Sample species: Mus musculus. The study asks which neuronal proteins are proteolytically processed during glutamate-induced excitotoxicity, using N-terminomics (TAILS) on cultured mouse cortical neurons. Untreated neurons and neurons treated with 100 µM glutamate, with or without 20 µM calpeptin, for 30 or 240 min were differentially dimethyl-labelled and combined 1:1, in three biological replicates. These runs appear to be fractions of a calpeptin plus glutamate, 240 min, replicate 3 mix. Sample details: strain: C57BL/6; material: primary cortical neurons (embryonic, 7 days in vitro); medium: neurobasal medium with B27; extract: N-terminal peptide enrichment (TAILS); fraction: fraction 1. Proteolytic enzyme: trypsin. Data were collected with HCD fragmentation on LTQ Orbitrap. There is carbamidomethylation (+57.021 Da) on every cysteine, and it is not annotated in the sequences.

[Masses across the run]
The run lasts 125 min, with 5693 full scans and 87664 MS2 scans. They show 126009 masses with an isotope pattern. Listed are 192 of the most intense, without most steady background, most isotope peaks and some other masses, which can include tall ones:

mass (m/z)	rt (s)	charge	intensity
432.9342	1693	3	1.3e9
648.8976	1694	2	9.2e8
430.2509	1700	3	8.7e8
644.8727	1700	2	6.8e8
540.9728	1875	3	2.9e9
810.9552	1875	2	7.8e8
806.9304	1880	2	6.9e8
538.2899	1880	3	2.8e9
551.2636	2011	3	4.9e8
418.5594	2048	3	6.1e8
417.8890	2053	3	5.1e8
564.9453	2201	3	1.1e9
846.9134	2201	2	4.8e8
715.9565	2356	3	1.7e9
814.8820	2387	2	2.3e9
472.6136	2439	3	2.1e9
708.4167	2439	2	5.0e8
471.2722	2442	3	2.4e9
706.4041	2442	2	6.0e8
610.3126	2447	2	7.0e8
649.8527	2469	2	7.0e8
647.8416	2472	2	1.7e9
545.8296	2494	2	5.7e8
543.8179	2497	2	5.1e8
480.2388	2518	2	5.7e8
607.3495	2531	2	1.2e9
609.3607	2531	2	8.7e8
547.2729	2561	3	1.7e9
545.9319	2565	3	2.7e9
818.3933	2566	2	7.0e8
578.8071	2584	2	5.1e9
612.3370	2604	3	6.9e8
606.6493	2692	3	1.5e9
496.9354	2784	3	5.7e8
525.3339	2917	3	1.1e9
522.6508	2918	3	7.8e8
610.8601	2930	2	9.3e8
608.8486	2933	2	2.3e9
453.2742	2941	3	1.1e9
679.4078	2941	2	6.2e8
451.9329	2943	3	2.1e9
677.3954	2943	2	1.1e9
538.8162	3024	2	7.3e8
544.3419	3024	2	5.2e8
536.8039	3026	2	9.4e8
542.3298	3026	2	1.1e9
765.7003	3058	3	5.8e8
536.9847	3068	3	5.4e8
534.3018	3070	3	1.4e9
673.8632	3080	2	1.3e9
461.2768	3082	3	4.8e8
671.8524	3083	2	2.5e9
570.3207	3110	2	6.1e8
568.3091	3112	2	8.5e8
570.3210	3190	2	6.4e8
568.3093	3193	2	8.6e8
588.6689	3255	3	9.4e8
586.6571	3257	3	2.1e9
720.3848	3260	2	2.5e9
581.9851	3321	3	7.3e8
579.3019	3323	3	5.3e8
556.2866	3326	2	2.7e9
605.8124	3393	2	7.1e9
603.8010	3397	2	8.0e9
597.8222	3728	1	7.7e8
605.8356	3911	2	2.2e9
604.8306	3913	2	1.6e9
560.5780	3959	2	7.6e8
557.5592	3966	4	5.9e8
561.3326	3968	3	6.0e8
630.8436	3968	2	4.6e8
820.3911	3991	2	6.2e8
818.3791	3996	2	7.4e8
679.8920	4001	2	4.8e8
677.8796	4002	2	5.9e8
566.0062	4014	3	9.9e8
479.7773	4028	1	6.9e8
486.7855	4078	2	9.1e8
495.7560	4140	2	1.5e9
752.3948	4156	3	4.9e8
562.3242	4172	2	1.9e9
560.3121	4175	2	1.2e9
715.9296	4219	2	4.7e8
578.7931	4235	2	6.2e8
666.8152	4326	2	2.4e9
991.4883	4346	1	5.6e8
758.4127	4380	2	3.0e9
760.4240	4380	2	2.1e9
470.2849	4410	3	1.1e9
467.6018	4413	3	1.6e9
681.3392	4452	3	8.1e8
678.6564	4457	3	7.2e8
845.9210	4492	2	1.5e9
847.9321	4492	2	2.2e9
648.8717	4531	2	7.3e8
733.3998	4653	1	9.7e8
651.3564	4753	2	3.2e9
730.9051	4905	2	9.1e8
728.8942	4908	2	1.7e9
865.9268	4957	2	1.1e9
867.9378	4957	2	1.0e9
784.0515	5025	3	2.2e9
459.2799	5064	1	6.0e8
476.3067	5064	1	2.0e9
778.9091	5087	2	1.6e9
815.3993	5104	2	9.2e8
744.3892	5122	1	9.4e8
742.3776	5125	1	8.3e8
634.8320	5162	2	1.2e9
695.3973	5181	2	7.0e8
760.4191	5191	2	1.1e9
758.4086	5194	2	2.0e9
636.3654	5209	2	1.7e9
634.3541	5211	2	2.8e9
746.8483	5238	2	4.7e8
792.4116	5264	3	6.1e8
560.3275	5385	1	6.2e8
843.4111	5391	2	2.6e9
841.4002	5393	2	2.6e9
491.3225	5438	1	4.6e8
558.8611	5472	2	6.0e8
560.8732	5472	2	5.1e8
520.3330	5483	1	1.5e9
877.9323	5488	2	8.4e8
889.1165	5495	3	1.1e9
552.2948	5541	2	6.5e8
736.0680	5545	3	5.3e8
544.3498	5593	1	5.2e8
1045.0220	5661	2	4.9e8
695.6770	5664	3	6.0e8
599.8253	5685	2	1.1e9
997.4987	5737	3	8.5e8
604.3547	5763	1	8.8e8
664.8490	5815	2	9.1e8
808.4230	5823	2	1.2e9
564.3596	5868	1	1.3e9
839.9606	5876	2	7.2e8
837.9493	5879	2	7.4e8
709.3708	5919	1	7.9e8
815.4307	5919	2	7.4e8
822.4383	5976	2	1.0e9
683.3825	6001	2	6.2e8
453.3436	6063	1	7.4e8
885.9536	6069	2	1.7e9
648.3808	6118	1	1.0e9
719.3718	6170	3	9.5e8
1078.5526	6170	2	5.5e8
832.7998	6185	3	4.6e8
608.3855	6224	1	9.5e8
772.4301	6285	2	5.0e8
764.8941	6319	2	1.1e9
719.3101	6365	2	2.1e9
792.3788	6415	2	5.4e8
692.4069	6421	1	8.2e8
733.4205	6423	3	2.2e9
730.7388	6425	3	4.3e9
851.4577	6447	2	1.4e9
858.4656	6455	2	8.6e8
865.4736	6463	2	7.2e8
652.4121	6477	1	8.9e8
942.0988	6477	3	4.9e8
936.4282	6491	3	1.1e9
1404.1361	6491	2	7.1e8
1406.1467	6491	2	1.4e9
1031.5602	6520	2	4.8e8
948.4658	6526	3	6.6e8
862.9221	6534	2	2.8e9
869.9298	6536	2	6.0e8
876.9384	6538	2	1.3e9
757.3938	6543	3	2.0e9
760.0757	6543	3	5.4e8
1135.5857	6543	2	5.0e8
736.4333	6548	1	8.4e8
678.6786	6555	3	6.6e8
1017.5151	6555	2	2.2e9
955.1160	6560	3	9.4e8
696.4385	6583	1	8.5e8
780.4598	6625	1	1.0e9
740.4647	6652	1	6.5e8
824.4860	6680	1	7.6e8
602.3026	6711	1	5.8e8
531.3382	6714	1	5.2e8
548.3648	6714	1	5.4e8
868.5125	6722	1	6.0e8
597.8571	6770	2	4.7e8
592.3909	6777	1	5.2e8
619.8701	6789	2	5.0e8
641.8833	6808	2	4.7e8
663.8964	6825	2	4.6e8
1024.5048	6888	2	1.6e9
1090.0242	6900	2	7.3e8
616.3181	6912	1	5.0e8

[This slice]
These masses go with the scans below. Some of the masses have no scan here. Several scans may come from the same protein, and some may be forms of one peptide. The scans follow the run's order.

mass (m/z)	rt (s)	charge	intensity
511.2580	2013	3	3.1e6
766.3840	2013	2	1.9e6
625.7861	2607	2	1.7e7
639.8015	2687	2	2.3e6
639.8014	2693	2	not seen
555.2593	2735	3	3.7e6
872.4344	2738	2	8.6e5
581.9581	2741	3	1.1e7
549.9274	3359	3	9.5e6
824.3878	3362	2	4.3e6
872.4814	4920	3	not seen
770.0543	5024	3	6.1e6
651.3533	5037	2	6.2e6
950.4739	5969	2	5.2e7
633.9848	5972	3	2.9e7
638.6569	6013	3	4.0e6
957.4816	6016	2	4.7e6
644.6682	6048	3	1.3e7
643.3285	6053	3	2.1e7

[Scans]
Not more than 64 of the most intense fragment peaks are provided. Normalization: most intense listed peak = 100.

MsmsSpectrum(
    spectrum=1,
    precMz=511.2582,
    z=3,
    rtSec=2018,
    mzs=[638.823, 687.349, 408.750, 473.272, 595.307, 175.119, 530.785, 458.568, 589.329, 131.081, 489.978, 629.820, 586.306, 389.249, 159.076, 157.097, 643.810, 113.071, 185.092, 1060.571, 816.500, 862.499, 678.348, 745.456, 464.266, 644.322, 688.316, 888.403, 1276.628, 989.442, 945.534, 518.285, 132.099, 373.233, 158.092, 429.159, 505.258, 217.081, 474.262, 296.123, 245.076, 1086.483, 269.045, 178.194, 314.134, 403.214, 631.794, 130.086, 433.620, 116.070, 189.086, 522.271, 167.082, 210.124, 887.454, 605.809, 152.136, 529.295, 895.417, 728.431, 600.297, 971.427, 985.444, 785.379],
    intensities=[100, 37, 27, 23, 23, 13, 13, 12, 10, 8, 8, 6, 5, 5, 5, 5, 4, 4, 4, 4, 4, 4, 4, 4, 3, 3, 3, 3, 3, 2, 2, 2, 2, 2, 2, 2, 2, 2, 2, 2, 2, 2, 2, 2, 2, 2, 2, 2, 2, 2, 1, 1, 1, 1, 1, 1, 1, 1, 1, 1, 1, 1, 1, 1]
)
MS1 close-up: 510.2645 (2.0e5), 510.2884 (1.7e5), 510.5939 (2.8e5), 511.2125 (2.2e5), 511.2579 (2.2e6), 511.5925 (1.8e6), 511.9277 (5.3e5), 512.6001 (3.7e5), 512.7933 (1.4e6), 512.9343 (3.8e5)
Ion assignments:
y1 +R: 175.119
y3 +TI: 389.249
y5 +AE: 589.329
y6 +K[Dimethyl]: 745.456
y6^2: 373.233
y7 +A: 816.500
y7^2: 408.750
y8 +E: 945.534
y8^2: 473.272
y9 +D: 1060.571
y9^2: 530.785
y10^2 +E: 595.307
y11 +S: 1276.628
y11^2: 638.823
y12^2 +P: 687.349
y12^3: 458.568
b2 +GT: 159.076
y1-NH3: 158.092
y6-NH3: 728.431
y8-H2O^2: 464.266
y9-NH3^2: 522.271
y10-H2O^2: 586.306
y11-H2O^2: 629.820
y12-H2O^2: 678.348
a2: 131.081
p-H2O^3: 505.258
int(PS-CO): 157.097
int(PS-H2O): 167.082
int(PS): 185.092
int(SE-CO): 189.086
int(SE): 217.081
int(ED): 245.076
int(PSE-H2O): 296.123
int(PSE): 314.134
int(PSED): 429.159
Putative peptide: GTPSEDEAK[Dimethyl]AETIR
Posterior probability: 0.90
Protein: Synapsin-3 (Syn3, Q8JZP2)

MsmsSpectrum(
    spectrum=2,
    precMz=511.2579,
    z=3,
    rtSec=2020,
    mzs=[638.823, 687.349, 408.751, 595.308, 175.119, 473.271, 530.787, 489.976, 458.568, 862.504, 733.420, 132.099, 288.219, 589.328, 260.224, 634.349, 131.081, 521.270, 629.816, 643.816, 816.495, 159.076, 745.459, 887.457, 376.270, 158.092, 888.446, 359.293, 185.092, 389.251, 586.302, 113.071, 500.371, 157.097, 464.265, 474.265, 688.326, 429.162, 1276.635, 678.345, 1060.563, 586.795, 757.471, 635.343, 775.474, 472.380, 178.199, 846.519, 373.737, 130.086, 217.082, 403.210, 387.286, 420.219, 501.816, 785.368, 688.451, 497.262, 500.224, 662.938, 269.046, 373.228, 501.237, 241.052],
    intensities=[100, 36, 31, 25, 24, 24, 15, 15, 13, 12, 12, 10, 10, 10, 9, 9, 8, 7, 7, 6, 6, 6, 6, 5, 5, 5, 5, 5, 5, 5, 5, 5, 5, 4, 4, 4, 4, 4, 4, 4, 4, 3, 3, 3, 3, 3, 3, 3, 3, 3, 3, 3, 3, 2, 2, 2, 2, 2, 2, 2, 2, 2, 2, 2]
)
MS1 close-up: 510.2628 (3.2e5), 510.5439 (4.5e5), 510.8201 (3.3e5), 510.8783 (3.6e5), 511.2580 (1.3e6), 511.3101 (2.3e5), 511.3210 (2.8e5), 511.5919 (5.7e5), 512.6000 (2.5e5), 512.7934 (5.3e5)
The same precursor as scan 1 and at about the same time. Recurring here: that scan's y8^2, y9, y9^2, y10^2, y11, y11^2, y12^2 and y12^3.
Ion assignments:
y1 +R: 175.119
y3 +TI: 389.251
y5 +AE: 589.328
y6 +K[Dimethyl]: 745.459
y6^2: 373.228
y7 +A: 816.495
y7^2: 408.751
y8^2 +E: 473.271
y9 +D: 1060.563
y9^2: 530.787
y10^2 +E: 595.308
y11 +S: 1276.635
y11^2: 638.823
y12^2 +P: 687.349
y12^3: 458.568
b2 +GT: 159.076
y1-NH3: 158.092
y8-H2O^2: 464.265
y10-H2O^2: 586.302
y10-NH3^2: 586.795
y11-H2O^2: 629.816
y12-H2O^2: 678.345
a2: 131.081
int(PS-CO): 157.097
int(PS): 185.092
int(SE): 217.082
int(PSED): 429.162
Putative peptide: GTPSEDEAK[Dimethyl]AETIR
Posterior probability: 0.90
Protein: Synapsin-3 (Syn3, Q8JZP2)

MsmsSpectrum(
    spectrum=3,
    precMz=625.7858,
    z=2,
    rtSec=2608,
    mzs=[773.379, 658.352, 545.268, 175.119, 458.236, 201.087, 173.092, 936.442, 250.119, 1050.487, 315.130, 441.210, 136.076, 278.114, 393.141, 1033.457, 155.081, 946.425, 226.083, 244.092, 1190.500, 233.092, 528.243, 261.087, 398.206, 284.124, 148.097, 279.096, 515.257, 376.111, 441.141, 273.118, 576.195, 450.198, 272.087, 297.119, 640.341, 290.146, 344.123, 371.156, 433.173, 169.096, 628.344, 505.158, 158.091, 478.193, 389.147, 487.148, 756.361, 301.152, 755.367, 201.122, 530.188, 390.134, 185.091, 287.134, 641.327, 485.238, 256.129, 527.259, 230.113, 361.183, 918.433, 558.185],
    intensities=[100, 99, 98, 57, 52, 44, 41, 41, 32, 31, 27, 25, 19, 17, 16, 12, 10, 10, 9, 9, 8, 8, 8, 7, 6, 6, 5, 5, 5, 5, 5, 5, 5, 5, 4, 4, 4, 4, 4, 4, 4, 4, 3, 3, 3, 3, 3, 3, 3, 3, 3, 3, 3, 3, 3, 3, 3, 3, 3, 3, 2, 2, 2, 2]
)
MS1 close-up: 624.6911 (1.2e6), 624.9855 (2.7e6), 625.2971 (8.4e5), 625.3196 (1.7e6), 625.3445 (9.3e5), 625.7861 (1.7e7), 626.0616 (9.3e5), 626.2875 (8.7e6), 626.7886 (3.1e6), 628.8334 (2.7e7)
Ion assignments:
y1 +R: 175.119
y2 +D: 290.146
y3 +A: 361.183
y4 +P: 458.236
y5 +S: 545.268
y6 +I: 658.352
y7 +D: 773.379
y8 +Y: 936.442
y9 +N: 1050.487
b2 +AE: 201.087
b3 +N: 315.130
b4 +Y: 478.193
y1-NH3: 158.091
y2-NH3: 273.118
y4-NH3: 441.210
y5-H2O: 527.259
y5-NH3: 528.243
y6-H2O: 640.341
y6-NH3: 641.327
y7-H2O: 755.367
y8-H2O: 918.433
y9-NH3: 1033.457
b3-H2O: 297.119
b5-NH3: 576.195
a2: 173.092
a3: 287.134
a4: 450.198
int(PA): 169.096
int(SP): 185.091
int(IS): 201.122
int(EN-H2O): 226.083
int(EN): 244.092
int(NY-CO): 250.119
int(SPA): 256.129
int(NY): 278.114
int(YD): 279.096
int(PAD): 284.124
int(SPAD): 371.156
int(NYD): 393.141
Y immonium: 136.076
Putative peptide: AENYDISPADR
Posterior probability: 0.99
Protein: Ubiquitin-like modifier-activating enzyme 1 (Uba1, Q02053)

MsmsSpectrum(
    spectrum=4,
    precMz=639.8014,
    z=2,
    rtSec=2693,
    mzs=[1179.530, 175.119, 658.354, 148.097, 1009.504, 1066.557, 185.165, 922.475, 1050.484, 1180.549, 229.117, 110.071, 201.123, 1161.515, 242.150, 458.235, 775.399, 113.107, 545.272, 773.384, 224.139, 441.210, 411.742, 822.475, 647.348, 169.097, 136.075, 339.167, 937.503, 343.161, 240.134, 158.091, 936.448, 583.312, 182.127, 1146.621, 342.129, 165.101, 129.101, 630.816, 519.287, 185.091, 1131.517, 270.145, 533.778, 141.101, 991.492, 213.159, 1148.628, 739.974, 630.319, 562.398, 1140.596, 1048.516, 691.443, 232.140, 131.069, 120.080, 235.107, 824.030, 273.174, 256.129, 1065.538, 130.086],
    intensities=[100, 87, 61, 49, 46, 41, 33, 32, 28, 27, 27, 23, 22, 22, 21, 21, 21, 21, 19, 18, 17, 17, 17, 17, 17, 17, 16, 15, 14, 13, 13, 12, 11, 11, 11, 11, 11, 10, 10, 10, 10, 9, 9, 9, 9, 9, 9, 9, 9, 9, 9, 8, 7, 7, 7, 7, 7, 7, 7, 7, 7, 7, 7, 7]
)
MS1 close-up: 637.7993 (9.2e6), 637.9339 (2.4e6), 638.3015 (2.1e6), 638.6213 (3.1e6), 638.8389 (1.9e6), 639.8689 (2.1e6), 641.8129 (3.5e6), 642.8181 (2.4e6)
Against scan 3, the neutral mass is about 28.03 Da heavier. The peaks in common include scan 3's y1, y4, y5, y6, y7, y8 and y9. Shifted by that mass: that scan's b2 to 229.117, b3 to 343.161.
Ion assignments:
y1 +R: 175.119
y4 +PAD: 458.235
y5 +S: 545.272
y6 +I: 658.354
y7 +D: 773.384
y8 +Y: 936.448
y9 +N: 1050.484
y10 +E: 1179.530
b2 +[Dimethyl]-AE: 229.117
b3 +N: 343.161
y1-NH3: 158.091
y4-NH3: 441.210
y10-H2O: 1161.515
a2: 201.123
int(PA-CO): 141.101
int(PA): 169.097
int(SP): 185.091
int(SPA): 256.129
Y immonium: 136.075
Putative peptide: [Dimethyl]-AENYDISPADR
Posterior probability: 0.90
Protein: Ubiquitin-like modifier-activating enzyme 1 (Uba1, Q02053)

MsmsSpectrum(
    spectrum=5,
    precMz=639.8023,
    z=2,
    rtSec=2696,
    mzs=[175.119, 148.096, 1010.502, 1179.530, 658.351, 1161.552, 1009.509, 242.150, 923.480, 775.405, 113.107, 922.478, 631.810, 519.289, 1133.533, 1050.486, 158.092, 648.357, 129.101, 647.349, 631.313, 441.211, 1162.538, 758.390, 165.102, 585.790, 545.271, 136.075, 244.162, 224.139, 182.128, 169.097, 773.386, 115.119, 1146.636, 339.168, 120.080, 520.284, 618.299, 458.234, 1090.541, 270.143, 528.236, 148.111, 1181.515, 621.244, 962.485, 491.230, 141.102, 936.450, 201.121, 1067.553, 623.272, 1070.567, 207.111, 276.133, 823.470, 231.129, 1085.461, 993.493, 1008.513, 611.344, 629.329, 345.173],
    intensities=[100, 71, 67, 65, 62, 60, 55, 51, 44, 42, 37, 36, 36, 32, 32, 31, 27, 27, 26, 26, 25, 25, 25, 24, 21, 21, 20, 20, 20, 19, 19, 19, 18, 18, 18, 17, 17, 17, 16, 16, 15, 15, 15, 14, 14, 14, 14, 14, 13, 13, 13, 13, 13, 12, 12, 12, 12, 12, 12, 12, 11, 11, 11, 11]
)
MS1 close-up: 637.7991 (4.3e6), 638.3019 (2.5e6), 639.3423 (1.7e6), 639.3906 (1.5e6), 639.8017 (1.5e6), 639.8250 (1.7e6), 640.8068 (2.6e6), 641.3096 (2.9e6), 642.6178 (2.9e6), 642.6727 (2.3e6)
The same precursor as scan 4 and at about the same time. Shared peaks include scan 4's y1, y4, y5, y6, y7, y8, y9 and y10.
Ion assignments:
y1 +R: 175.119
y4 +PAD: 458.234
y5 +S: 545.271
y6 +I: 658.351
y7 +D: 773.386
y8 +Y: 936.450
y9 +N: 1050.486
y10 +E: 1179.530
b5: 621.244
y1-NH3: 158.092
y4-NH3: 441.211
y5-NH3: 528.236
a2: 201.121
Y immonium: 136.075
Putative peptide: [Dimethyl]-AENYDISPADR
Posterior probability: 0.90
Protein: Ubiquitin-like modifier-activating enzyme 1 (Uba1, Q02053)

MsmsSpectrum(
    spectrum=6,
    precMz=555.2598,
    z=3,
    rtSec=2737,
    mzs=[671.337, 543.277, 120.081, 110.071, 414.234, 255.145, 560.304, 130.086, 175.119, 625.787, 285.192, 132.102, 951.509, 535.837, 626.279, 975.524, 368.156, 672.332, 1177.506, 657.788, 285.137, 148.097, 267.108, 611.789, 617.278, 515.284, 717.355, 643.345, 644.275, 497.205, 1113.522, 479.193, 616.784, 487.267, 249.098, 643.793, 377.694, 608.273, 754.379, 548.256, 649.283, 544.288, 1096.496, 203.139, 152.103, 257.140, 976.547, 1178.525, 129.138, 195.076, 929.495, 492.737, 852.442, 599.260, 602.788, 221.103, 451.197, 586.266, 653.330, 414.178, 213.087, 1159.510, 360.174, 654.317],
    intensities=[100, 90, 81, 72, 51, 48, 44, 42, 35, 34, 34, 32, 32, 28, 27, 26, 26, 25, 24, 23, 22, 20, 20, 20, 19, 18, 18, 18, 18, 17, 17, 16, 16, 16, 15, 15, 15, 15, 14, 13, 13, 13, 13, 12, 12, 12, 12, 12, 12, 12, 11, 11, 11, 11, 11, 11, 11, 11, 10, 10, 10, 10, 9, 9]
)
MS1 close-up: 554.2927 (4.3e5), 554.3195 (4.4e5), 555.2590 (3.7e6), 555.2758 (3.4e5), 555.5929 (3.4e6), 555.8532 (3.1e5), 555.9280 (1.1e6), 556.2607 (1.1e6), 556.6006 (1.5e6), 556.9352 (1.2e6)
Ion assignments:
y1 +L: 132.102
y2 +A: 203.139
y4 +HF: 487.267
y6 +TE: 717.355
b2 +K[Dimethyl]Q: 285.192
b3 +E: 414.234
b4 +E: 543.277
b5 +Q: 671.337
b9: 1177.506
b10^2 +H: 657.788
b5-H2O: 653.330
a1: 129.138
a4: 515.284
a5: 643.345
int(EH-H2O): 249.098
int(HF-CO): 257.140
int(EH): 267.108
int(HF): 285.137
int(TEH): 368.156
int(EHF): 414.178
H immonium: 110.071
F immonium: 120.081
Putative peptide: K[Dimethyl]QEEQM[Oxidation]ETEHFAL
Posterior probability: 0.55
Other contenders: [Dimethyl]-KQEEQM[Oxidation]ETEHFAL, probability 0.35
The site of the modification is ambiguous.
Protein: PC4 and SFRS1-interacting protein (Psip1, A2BI12)

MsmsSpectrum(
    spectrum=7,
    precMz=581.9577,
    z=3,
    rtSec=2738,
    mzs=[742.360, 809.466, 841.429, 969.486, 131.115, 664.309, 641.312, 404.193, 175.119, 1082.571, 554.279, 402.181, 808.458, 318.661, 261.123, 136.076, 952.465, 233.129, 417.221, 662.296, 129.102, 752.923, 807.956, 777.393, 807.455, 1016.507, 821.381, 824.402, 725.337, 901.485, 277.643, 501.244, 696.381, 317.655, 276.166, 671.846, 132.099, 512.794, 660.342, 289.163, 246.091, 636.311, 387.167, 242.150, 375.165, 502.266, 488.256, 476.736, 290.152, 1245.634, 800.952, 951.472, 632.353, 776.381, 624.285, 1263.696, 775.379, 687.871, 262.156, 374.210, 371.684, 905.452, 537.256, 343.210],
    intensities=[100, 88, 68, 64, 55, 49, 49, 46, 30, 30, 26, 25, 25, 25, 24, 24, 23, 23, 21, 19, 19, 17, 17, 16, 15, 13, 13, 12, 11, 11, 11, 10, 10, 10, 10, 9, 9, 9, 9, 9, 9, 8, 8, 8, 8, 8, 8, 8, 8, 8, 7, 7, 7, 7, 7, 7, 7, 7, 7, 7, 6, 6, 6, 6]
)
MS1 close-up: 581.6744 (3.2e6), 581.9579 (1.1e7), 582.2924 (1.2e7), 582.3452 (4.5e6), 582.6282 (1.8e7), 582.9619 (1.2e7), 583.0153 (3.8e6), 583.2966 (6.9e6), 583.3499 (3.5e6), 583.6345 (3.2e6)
Ion assignments:
y1 +R: 175.119
y2 +N: 289.163
y3 +Q: 417.221
y4 +H: 554.279
y4^2: 277.643
y5 +S: 641.312
y6 +T: 742.360
y6^2: 371.684
y7 +V: 841.429
y8 +Q: 969.486
y9 +I: 1082.571
y10 +Y: 1245.634
y11^2 +P: 671.846
b3 +[Dimethyl]-QMN: 402.181
b5 +PY: 662.296
b6 +I: 775.379
y4-NH3: 537.256
y5-NH3: 624.285
y6-NH3: 725.337
y7-NH3: 824.402
y8-H2O: 951.472
y8-NH3: 952.465
y8-NH3^2: 476.736
a1: 129.102
int(PY-CO): 233.129
int(IQ): 242.150
int(MN): 246.091
int(PY): 261.123
int(PYI): 374.210
int(NPY): 375.165
int(PYIQ): 502.266
Y immonium: 136.076
Putative peptide: [Dimethyl]-QMNPYIQVTSHQNR
Posterior probability: 0.90
Protein: Ubiquitin-like modifier-activating enzyme 1 (Uba1, Q02053)

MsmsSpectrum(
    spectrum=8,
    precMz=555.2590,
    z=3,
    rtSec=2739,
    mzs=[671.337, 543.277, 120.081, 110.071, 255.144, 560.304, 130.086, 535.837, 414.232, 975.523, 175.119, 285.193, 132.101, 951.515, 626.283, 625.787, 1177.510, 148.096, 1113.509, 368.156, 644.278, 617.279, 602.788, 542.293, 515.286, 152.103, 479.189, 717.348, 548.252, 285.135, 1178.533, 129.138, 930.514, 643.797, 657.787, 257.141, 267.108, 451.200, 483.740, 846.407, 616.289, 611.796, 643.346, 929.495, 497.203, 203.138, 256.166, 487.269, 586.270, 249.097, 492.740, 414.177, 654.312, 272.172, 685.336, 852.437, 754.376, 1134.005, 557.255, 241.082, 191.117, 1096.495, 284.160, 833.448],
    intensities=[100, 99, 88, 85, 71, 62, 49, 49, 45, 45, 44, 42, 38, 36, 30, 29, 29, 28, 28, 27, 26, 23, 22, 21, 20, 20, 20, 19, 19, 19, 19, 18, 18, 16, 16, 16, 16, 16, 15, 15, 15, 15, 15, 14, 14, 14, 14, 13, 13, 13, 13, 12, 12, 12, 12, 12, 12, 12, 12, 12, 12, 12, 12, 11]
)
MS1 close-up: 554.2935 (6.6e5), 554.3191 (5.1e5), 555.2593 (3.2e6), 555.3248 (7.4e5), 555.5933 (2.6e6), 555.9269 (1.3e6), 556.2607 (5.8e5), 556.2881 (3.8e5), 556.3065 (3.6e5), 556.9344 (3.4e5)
Ion assignments:
y1 +L: 132.101
y2 +A: 203.138
y4 +HF: 487.269
y6 +TE: 717.348
y7 +E: 846.407
b2 +K[Dimethyl]Q: 285.193
b3 +E: 414.232
b4 +E: 543.277
b5 +Q: 671.337
b9: 1177.510
b10^2 +H: 657.787
b5-NH3: 654.312
b6-CH4SO: 754.376
b9-CH4SO: 1113.509
a1: 129.138
a4: 515.286
a5: 643.346
int(TEH): 368.156
int(EHF): 414.177
int(ETEH): 497.203
H immonium: 110.071
F immonium: 120.081
Putative peptide: K[Dimethyl]QEEQM[Oxidation]ETEHFAL
Posterior probability: 0.80
Other contenders: [Dimethyl]-KQEEQM[Oxidation]ETEHFAL, probability 0.05
The site of the modification is ambiguous.
Protein: PC4 and SFRS1-interacting protein (Psip1, A2BI12)

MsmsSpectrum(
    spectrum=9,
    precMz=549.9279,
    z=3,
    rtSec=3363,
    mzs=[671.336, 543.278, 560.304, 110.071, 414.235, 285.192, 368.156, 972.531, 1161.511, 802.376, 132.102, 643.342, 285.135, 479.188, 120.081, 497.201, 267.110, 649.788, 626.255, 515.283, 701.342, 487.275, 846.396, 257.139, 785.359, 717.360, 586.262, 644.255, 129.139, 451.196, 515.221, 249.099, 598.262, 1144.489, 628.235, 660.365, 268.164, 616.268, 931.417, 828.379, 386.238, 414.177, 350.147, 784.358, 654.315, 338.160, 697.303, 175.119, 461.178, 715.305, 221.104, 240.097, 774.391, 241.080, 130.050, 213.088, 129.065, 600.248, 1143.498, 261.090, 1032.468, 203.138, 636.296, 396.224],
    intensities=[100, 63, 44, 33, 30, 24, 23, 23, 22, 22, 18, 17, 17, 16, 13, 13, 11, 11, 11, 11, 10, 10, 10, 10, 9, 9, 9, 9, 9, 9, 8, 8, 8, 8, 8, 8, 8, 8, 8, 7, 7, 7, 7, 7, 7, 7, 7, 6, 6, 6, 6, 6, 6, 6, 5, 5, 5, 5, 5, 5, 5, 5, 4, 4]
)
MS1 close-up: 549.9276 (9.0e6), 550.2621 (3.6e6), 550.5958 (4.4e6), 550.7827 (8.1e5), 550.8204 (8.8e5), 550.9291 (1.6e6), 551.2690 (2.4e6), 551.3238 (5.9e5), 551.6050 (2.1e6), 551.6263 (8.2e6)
Ion assignments:
y1 +L: 132.102
y2 +A: 203.138
y6: 717.360
y7 +E: 846.396
b2 +K[Dimethyl]Q: 285.192
b3 +E: 414.235
b4 +E: 543.278
b5 +Q: 671.336
b6 +M: 802.376
b7 +E: 931.417
b8 +T: 1032.468
b9 +E: 1161.511
b10^2 +H: 649.788
b2-NH3: 268.164
b3-H2O: 396.224
b5-NH3: 654.315
b9-H2O: 1143.498
b9-NH3: 1144.489
a1: 129.139
a3: 386.238
a4: 515.283
a5: 643.342
int(EH-H2O): 249.099
int(HF-CO): 257.139
int(ME): 261.090
int(EH): 267.110
int(HF): 285.135
int(TEH-H2O): 350.147
int(TEH): 368.156
int(EHF): 414.177
int(ETEH): 497.201
H immonium: 110.071
F immonium: 120.081
Putative peptide: K[Dimethyl]QEEQMETEHFAL
Posterior probability: 0.80
Other contenders: [Dimethyl]-KQEEQMETEHFAL, probability 0.05
The site of the modification is ambiguous.
Protein: PC4 and SFRS1-interacting protein (Psip1, A2BI12)

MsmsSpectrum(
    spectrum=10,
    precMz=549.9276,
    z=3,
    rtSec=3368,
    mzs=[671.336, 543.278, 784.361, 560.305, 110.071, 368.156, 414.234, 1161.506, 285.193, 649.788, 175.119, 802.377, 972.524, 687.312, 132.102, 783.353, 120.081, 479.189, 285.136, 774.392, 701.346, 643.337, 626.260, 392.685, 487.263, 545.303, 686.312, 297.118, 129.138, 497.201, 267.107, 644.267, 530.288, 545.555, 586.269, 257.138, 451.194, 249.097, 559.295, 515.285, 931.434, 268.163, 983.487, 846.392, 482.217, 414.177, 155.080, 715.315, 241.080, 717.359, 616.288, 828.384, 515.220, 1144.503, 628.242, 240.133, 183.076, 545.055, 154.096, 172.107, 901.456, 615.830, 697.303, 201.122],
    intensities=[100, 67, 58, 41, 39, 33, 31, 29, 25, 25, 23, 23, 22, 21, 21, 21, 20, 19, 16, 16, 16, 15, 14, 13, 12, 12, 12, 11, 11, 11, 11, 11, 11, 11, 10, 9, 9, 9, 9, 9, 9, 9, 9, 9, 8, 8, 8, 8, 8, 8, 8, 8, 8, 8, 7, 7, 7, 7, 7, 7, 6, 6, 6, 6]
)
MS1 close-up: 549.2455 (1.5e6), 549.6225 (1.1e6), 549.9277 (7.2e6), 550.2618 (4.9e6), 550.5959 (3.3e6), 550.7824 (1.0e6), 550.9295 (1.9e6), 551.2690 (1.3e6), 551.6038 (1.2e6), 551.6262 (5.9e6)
Ion assignments:
y1 +L: 132.102
y4 +HFA: 487.263
y6 +TE: 717.359
y7 +E: 846.392
b2 +K[Dimethyl]Q: 285.193
b3 +E: 414.234
b4 +E: 543.278
b5 +Q: 671.336
b6 +M: 802.377
b9 +ETE: 1161.506
b10^2 +H: 649.788
y7-H2O: 828.384
b2-NH3: 268.163
b6-H2O: 784.361
b6-H2O^2: 392.685
a1: 129.138
a4: 515.285
a5: 643.337
int(EH-H2O): 249.097
int(HF-CO): 257.138
int(EH): 267.107
int(HF): 285.136
int(TEH): 368.156
int(EHF): 414.177
int(ETEH): 497.201
H immonium: 110.071
F immonium: 120.081
Putative peptide: K[Dimethyl]QEEQMETEHFAL
Posterior probability: 0.85
Other contenders: anything else, probability 0.15
Protein: PC4 and SFRS1-interacting protein (Psip1, A2BI12)

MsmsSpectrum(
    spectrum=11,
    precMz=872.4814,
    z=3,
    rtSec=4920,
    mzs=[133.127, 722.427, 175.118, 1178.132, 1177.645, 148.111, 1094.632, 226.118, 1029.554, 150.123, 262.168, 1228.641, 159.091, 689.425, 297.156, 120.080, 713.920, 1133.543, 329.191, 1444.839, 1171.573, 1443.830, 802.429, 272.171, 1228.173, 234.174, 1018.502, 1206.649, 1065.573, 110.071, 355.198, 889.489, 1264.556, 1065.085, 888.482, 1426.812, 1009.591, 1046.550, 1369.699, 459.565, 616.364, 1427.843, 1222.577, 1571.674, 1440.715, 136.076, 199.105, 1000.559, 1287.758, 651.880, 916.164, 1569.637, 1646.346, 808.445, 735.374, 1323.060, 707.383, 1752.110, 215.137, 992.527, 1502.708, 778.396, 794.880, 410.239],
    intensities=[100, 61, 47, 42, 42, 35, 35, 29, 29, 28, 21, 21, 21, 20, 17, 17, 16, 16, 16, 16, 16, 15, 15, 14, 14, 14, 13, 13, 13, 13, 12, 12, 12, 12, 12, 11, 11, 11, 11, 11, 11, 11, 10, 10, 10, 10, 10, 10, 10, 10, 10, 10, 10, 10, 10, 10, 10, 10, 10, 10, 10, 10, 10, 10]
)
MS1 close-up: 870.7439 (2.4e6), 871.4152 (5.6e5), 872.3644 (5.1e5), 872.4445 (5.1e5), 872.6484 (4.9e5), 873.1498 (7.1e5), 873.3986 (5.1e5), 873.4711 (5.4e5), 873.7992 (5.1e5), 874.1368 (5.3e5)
Ion assignments:
y1 +R: 175.118
y2 +P: 272.171
y13: 1443.830
y13^2: 722.427
y19^2: 1029.554
y20^2 +A: 1065.085
y22^2 +PQ: 1177.645
y23^2 +T: 1228.173
b2 +[Dimethyl:2H(4)]-QT: 262.168
y11-H2O^2: 616.364
y13-NH3: 1426.812
y13-NH3^2: 713.920
a1: 133.127
a2: 234.174
int(PQA): 297.156
int(PSGL): 355.198
y13 13C: 1444.839
Putative peptide: [Dimethyl:2H(4)]-QTPQAPSGLMEPPTPVTPVVQRPR
Posterior probability: 0.40
Other contenders: anything else, probability 0.60
Protein: Synapsin-3 (Syn3, Q8JZP2), if the peptide is right

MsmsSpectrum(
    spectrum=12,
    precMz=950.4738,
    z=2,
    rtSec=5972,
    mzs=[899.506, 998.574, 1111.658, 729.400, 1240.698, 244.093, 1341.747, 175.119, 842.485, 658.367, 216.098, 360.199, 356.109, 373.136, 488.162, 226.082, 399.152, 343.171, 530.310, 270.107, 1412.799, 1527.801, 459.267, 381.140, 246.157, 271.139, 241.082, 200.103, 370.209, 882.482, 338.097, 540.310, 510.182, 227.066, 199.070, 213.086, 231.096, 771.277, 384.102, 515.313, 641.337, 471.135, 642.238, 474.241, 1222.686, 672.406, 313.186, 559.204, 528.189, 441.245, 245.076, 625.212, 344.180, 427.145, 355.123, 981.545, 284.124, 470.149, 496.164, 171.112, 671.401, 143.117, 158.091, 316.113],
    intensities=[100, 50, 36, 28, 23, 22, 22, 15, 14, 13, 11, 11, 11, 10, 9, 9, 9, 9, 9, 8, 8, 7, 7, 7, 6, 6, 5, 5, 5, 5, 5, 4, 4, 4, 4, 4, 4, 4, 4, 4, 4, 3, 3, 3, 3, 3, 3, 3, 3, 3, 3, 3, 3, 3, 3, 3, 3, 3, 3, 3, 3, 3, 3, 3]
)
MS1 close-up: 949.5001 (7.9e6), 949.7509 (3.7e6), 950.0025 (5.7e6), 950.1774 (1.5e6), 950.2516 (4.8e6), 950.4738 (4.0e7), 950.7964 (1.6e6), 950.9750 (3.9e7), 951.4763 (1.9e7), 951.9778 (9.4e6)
Ion assignments:
y1 +R: 175.119
y2 +A: 246.157
y3 +N: 360.199
y4 +V: 459.267
y5 +A: 530.310
y6 +Q: 658.367
y7 +A: 729.400
y8 +L: 842.485
y9 +G: 899.506
y10 +V: 998.574
y11 +L: 1111.658
y12 +E: 1240.698
y13 +T: 1341.747
y14 +A: 1412.799
y15 +D: 1527.801
b2 +NE: 244.093
b3 +E: 373.136
b4 +D: 488.162
b5 +A: 559.204
y1-NH3: 158.091
y3-NH3: 343.171
y6-NH3: 641.337
y9-NH3: 882.482
y10-NH3: 981.545
y12-H2O: 1222.686
b2-H2O: 226.082
b2-NH3: 227.066
b3-H2O: 355.123
b3-NH3: 356.109
b4-H2O: 470.149
b4-NH3: 471.135
b6-H2O: 642.238
b7-H2O: 771.277
a2: 216.098
int(GL-CO): 143.117
int(GL): 171.112
int(AQ): 200.103
int(TE-H2O): 213.086
int(TE): 231.096
int(ED): 245.076
int(AQA): 271.139
int(LAQ): 313.186
int(EDA): 316.113
int(TEL): 344.180
int(GLAQ): 370.209
Putative peptide: NEEDATELVGLAQAVNAR
Posterior probability: 0.99
Protein: Ubiquitin-like modifier-activating enzyme 1 (Uba1, Q02053)

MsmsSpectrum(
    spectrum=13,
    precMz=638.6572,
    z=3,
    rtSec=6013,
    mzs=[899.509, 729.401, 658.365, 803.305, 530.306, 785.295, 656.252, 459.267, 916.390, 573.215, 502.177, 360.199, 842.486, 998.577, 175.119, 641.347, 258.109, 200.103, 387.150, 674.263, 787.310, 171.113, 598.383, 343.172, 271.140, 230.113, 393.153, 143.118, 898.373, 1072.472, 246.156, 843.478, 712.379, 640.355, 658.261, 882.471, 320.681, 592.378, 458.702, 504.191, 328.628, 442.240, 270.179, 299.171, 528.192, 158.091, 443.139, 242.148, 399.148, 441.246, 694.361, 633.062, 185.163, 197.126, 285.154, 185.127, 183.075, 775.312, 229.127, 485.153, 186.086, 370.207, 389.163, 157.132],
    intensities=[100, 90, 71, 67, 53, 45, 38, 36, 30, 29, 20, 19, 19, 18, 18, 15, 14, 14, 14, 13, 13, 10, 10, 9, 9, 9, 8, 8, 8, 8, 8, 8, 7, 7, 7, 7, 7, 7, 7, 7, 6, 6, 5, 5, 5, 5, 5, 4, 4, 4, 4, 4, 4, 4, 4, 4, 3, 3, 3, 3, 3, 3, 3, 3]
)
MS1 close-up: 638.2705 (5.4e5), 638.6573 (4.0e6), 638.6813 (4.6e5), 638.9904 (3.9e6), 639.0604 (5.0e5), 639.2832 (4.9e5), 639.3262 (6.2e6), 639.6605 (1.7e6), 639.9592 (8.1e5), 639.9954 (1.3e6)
Relative to scan 12, this peptide measures about 14.02 Da heavier. Recurring here: scan 12's y3, y4, y5, y6, y7, y8, y9 and y10. Shifted by that mass: scan 12's b2 to 258.109, b3 to 387.150, b4 to 502.177, b5 to 573.215.
Ion assignments:
y1 +R: 175.119
y2 +A: 246.156
y3 +N: 360.199
y4 +V: 459.267
y5 +A: 530.306
y6 +Q: 658.365
y7 +A: 729.401
y8 +L: 842.486
y9 +G: 899.509
y10 +V: 998.577
b2 +NE[Methyl]: 258.109
b3 +E: 387.150
b4 +D: 502.177
b5 +A: 573.215
b6 +T: 674.263
b7 +E: 803.305
b8 +L: 916.390
b10 +VG: 1072.472
y1-NH3: 158.091
y2-NH3: 229.127
y3-NH3: 343.172
y4-NH3: 442.240
y7-NH3: 712.379
b4-NH3: 485.153
b6-H2O: 656.252
b7-H2O: 785.295
b8-H2O: 898.373
a2: 230.113
a7: 775.312
int(GL-CO): 143.118
int(LA-CO): 157.132
int(GL): 171.113
int(LA): 185.127
int(NA): 186.086
int(AQ): 200.103
int(GLA): 242.148
int(AQA): 271.140
int(AVN): 285.154
int(QAV): 299.171
int(GLAQ): 370.207
Putative peptide: NE[Methyl]EDATELVGLAQAVNAR
Posterior probability: 0.85
Other contenders: anything else, probability 0.15
Protein: Ubiquitin-like modifier-activating enzyme 1 (Uba1, Q02053)

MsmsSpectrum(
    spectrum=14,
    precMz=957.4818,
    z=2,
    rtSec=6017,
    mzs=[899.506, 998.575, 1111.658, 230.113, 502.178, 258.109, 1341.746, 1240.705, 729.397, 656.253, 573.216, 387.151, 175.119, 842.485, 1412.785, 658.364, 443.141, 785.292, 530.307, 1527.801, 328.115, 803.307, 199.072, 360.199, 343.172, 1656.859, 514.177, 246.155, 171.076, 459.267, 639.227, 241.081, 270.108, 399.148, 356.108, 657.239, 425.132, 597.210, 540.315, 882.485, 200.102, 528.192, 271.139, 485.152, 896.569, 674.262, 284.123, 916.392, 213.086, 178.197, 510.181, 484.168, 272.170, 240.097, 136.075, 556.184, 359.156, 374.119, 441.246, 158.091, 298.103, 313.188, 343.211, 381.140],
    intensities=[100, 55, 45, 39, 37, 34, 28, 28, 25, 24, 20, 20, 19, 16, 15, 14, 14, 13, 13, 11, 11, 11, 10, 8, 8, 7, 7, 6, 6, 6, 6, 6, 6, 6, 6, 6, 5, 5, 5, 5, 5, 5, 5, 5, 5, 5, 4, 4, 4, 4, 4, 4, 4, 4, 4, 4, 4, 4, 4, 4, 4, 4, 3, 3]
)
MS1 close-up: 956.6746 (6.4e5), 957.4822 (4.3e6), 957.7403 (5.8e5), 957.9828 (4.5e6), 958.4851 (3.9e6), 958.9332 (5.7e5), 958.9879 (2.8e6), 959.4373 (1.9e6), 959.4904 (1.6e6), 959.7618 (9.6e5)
Same neutral mass as scan 13, in a different charge state and at about the same time. The peaks in common include scan 13's y3, y4, y5, y6, y7, y8, y9 and y10.
Ion assignments:
y1 +R: 175.119
y2 +A: 246.155
y3 +N: 360.199
y4 +V: 459.267
y5 +A: 530.307
y6 +Q: 658.364
y7 +A: 729.397
y8 +L: 842.485
y9 +G: 899.506
y10 +V: 998.575
y11 +L: 1111.658
y12 +E: 1240.705
y13 +T: 1341.746
y14 +A: 1412.785
y15 +D: 1527.801
y16 +E: 1656.859
b2 +NE[Methyl]: 258.109
b3 +E: 387.151
b4 +D: 502.178
b5 +A: 573.216
b6 +T: 674.262
b7 +E: 803.307
b8 +L: 916.392
y1-NH3: 158.091
y3-NH3: 343.172
y9-NH3: 882.485
b2-H2O: 240.097
b2-NH3: 241.081
b4-H2O: 484.168
b4-NH3: 485.152
b5-NH3: 556.184
b6-H2O: 656.253
b6-NH3: 657.239
b7-H2O: 785.292
a2: 230.113
a3: 359.156
int(AQ): 200.102
int(AQA): 271.139
int(LAQ): 313.188
Putative peptide: NE[Methyl]EDATELVGLAQAVNAR
Posterior probability: 0.90
Protein: Ubiquitin-like modifier-activating enzyme 1 (Uba1, Q02053)

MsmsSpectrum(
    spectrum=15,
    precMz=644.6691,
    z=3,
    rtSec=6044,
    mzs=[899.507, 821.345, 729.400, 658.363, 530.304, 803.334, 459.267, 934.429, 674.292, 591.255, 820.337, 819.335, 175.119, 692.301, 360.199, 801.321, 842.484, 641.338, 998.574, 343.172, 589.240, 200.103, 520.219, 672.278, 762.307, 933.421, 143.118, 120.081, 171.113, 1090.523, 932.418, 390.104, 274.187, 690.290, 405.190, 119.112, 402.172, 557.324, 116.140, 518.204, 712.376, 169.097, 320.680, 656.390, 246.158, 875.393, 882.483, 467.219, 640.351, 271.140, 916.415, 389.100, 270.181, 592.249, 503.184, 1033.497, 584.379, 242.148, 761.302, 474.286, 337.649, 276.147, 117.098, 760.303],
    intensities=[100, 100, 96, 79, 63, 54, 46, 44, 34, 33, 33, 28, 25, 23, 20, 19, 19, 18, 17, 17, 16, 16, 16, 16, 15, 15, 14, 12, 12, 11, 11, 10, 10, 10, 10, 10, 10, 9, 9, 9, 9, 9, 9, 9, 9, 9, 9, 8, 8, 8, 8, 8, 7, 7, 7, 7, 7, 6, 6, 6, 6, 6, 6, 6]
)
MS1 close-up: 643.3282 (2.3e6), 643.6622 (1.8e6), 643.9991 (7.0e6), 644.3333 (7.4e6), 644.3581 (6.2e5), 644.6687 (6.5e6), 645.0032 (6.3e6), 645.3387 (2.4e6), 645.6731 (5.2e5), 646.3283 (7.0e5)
Against scan 12, this peptide measures about 32.05 Da heavier. Recurring here: scan 12's y3, y4, y5, y6, y7, y8, y9 and y10. Shifted by that mass: that scan's b2 to 276.147, b3 to 405.190, b4 to 520.219, b5 to 591.255.
Ion assignments:
y1 +R: 175.119
y2 +A: 246.158
y3 +N: 360.199
y4 +V: 459.267
y5 +A: 530.304
y6 +Q: 658.363
y7 +A: 729.400
y8 +L: 842.484
y9 +G: 899.507
y10 +V: 998.574
b2 +[Dimethyl:2H(4)]-NE: 276.147
b3 +E: 405.190
b4 +D: 520.219
b5 +A: 591.255
b6 +T: 692.301
b7 +E: 821.345
b8 +L: 934.429
b9 +V: 1033.497
b10 +G: 1090.523
y3-NH3: 343.172
y6-NH3: 641.338
y7-NH3: 712.376
y9-NH3: 882.483
b6-H2O: 674.292
b7-H2O: 803.334
b8-H2O: 916.415
a1: 119.112
int(GL-CO): 143.118
int(GL): 171.113
int(AQ): 200.103
int(GLA): 242.148
int(LVG): 270.181
int(AQA): 271.140
Putative peptide: [Dimethyl:2H(4)]-NEEDATELVGLAQAVNAR
Posterior probability: 0.90
Protein: Ubiquitin-like modifier-activating enzyme 1 (Uba1, Q02053)

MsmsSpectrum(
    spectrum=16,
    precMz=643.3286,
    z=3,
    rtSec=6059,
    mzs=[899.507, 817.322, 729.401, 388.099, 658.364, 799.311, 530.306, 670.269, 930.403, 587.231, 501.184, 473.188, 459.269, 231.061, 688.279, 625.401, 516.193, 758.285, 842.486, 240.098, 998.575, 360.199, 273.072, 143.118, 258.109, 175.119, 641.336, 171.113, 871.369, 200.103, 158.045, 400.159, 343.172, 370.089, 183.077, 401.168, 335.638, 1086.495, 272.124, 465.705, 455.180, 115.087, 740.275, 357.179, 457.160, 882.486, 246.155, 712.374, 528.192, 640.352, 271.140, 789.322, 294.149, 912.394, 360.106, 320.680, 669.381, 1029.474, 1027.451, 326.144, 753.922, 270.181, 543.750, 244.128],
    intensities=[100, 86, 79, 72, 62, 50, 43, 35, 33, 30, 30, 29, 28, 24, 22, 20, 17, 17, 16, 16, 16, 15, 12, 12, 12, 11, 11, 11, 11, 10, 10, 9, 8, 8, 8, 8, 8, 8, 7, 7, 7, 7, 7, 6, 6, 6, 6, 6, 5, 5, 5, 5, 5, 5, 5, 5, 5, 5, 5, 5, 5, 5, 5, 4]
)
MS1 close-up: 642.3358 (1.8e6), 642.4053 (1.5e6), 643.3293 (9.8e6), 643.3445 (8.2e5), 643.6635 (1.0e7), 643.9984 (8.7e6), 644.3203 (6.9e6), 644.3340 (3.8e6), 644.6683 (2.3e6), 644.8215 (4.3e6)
Compared with scan 13, this peptide measures about 14.01 Da heavier. Recurring here: scan 13's y3, y4, y5, y6, y7, y8, y9 and y10. Moved by the same mass: scan 13's b3 to 401.168, b4 to 516.193, b5 to 587.231, b6 to 688.279, b7 to 817.322.
Ion assignments:
y1 +R: 175.119
y2 +A: 246.155
y3 +N: 360.199
y4 +V: 459.269
y5 +A: 530.306
y6 +Q: 658.364
y7 +A: 729.401
y8 +L: 842.486
y9 +G: 899.507
y10 +V: 998.575
b2 +NE[Methyl]: 258.109
b3 +E[Methyl]: 401.168
b4 +D: 516.193
b5 +A: 587.231
b6 +T: 688.279
b7 +E: 817.322
b8 +L: 930.403
b9 +V: 1029.474
b10 +G: 1086.495
y3-NH3: 343.172
y6-NH3: 641.336
y7-NH3: 712.374
y9-NH3: 882.486
b2-H2O: 240.098
b6-H2O: 670.269
b7-H2O: 799.311
b8-H2O: 912.394
a7: 789.322
int(GL-CO): 143.118
int(GL): 171.113
int(AQ): 200.103
int(LVG): 270.181
int(AQA): 271.140
int(E[Methyl]E[Methyl]DA): 473.188
Putative peptide: NE[Methyl]E[Methyl]DATELVGLAQAVNAR
Posterior probability: 0.80
Other contenders: NE[Methyl]ED[Methyl]ATELVGLAQAVNAR, probability 0.10
The site of the modification is ambiguous.
Protein: Ubiquitin-like modifier-activating enzyme 1 (Uba1, Q02053)

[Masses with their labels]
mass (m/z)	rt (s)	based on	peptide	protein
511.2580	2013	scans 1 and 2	GTPSEDEAK[Dimethyl]AETIR	Syn3
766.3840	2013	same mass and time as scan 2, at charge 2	GTPSEDEAK[Dimethyl]AETIR	Syn3
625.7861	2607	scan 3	AENYDISPADR	Uba1
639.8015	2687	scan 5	[Dimethyl]-AENYDISPADR	Uba1
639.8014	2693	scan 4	[Dimethyl]-AENYDISPADR	Uba1
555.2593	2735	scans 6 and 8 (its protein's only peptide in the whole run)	K[Dimethyl]QEEQM[Oxidation]ETEHFAL (site uncertain)	Psip1 (rests on one peptide)
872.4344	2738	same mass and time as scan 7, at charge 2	[Dimethyl]-QMNPYIQVTSHQNR	Uba1
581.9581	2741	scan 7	[Dimethyl]-QMNPYIQVTSHQNR	Uba1
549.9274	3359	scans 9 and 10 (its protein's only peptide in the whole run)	K[Dimethyl]QEEQMETEHFAL	Psip1 (rests on one peptide)
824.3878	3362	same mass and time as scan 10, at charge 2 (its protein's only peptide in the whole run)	K[Dimethyl]QEEQMETEHFAL	Psip1 (rests on one peptide)
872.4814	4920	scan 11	[Dimethyl:2H(4)]-QTPQAPSGLMEPPTPVTPVVQRPR (only a guess)	Syn3, if the peptide is right
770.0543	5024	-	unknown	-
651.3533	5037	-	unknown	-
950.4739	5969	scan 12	NEEDATELVGLAQAVNAR	Uba1
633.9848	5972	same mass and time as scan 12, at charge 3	NEEDATELVGLAQAVNAR	Uba1
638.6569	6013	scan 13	NE[Methyl]EDATELVGLAQAVNAR	Uba1
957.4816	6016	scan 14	NE[Methyl]EDATELVGLAQAVNAR	Uba1
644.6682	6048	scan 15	[Dimethyl:2H(4)]-NEEDATELVGLAQAVNAR	Uba1
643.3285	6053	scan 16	NE[Methyl]E[Methyl]DATELVGLAQAVNAR (site uncertain)	Uba1

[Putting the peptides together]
- Scans 3, 4, 5, 7, 12, 13, 14, 15 and 16: 3 peptides of Ubiquitin-like modifier-activating enzyme 1 (Uba1, Q02053). These scans cover residues 351-368, 538-551 and 870-880 of its 1058 residues.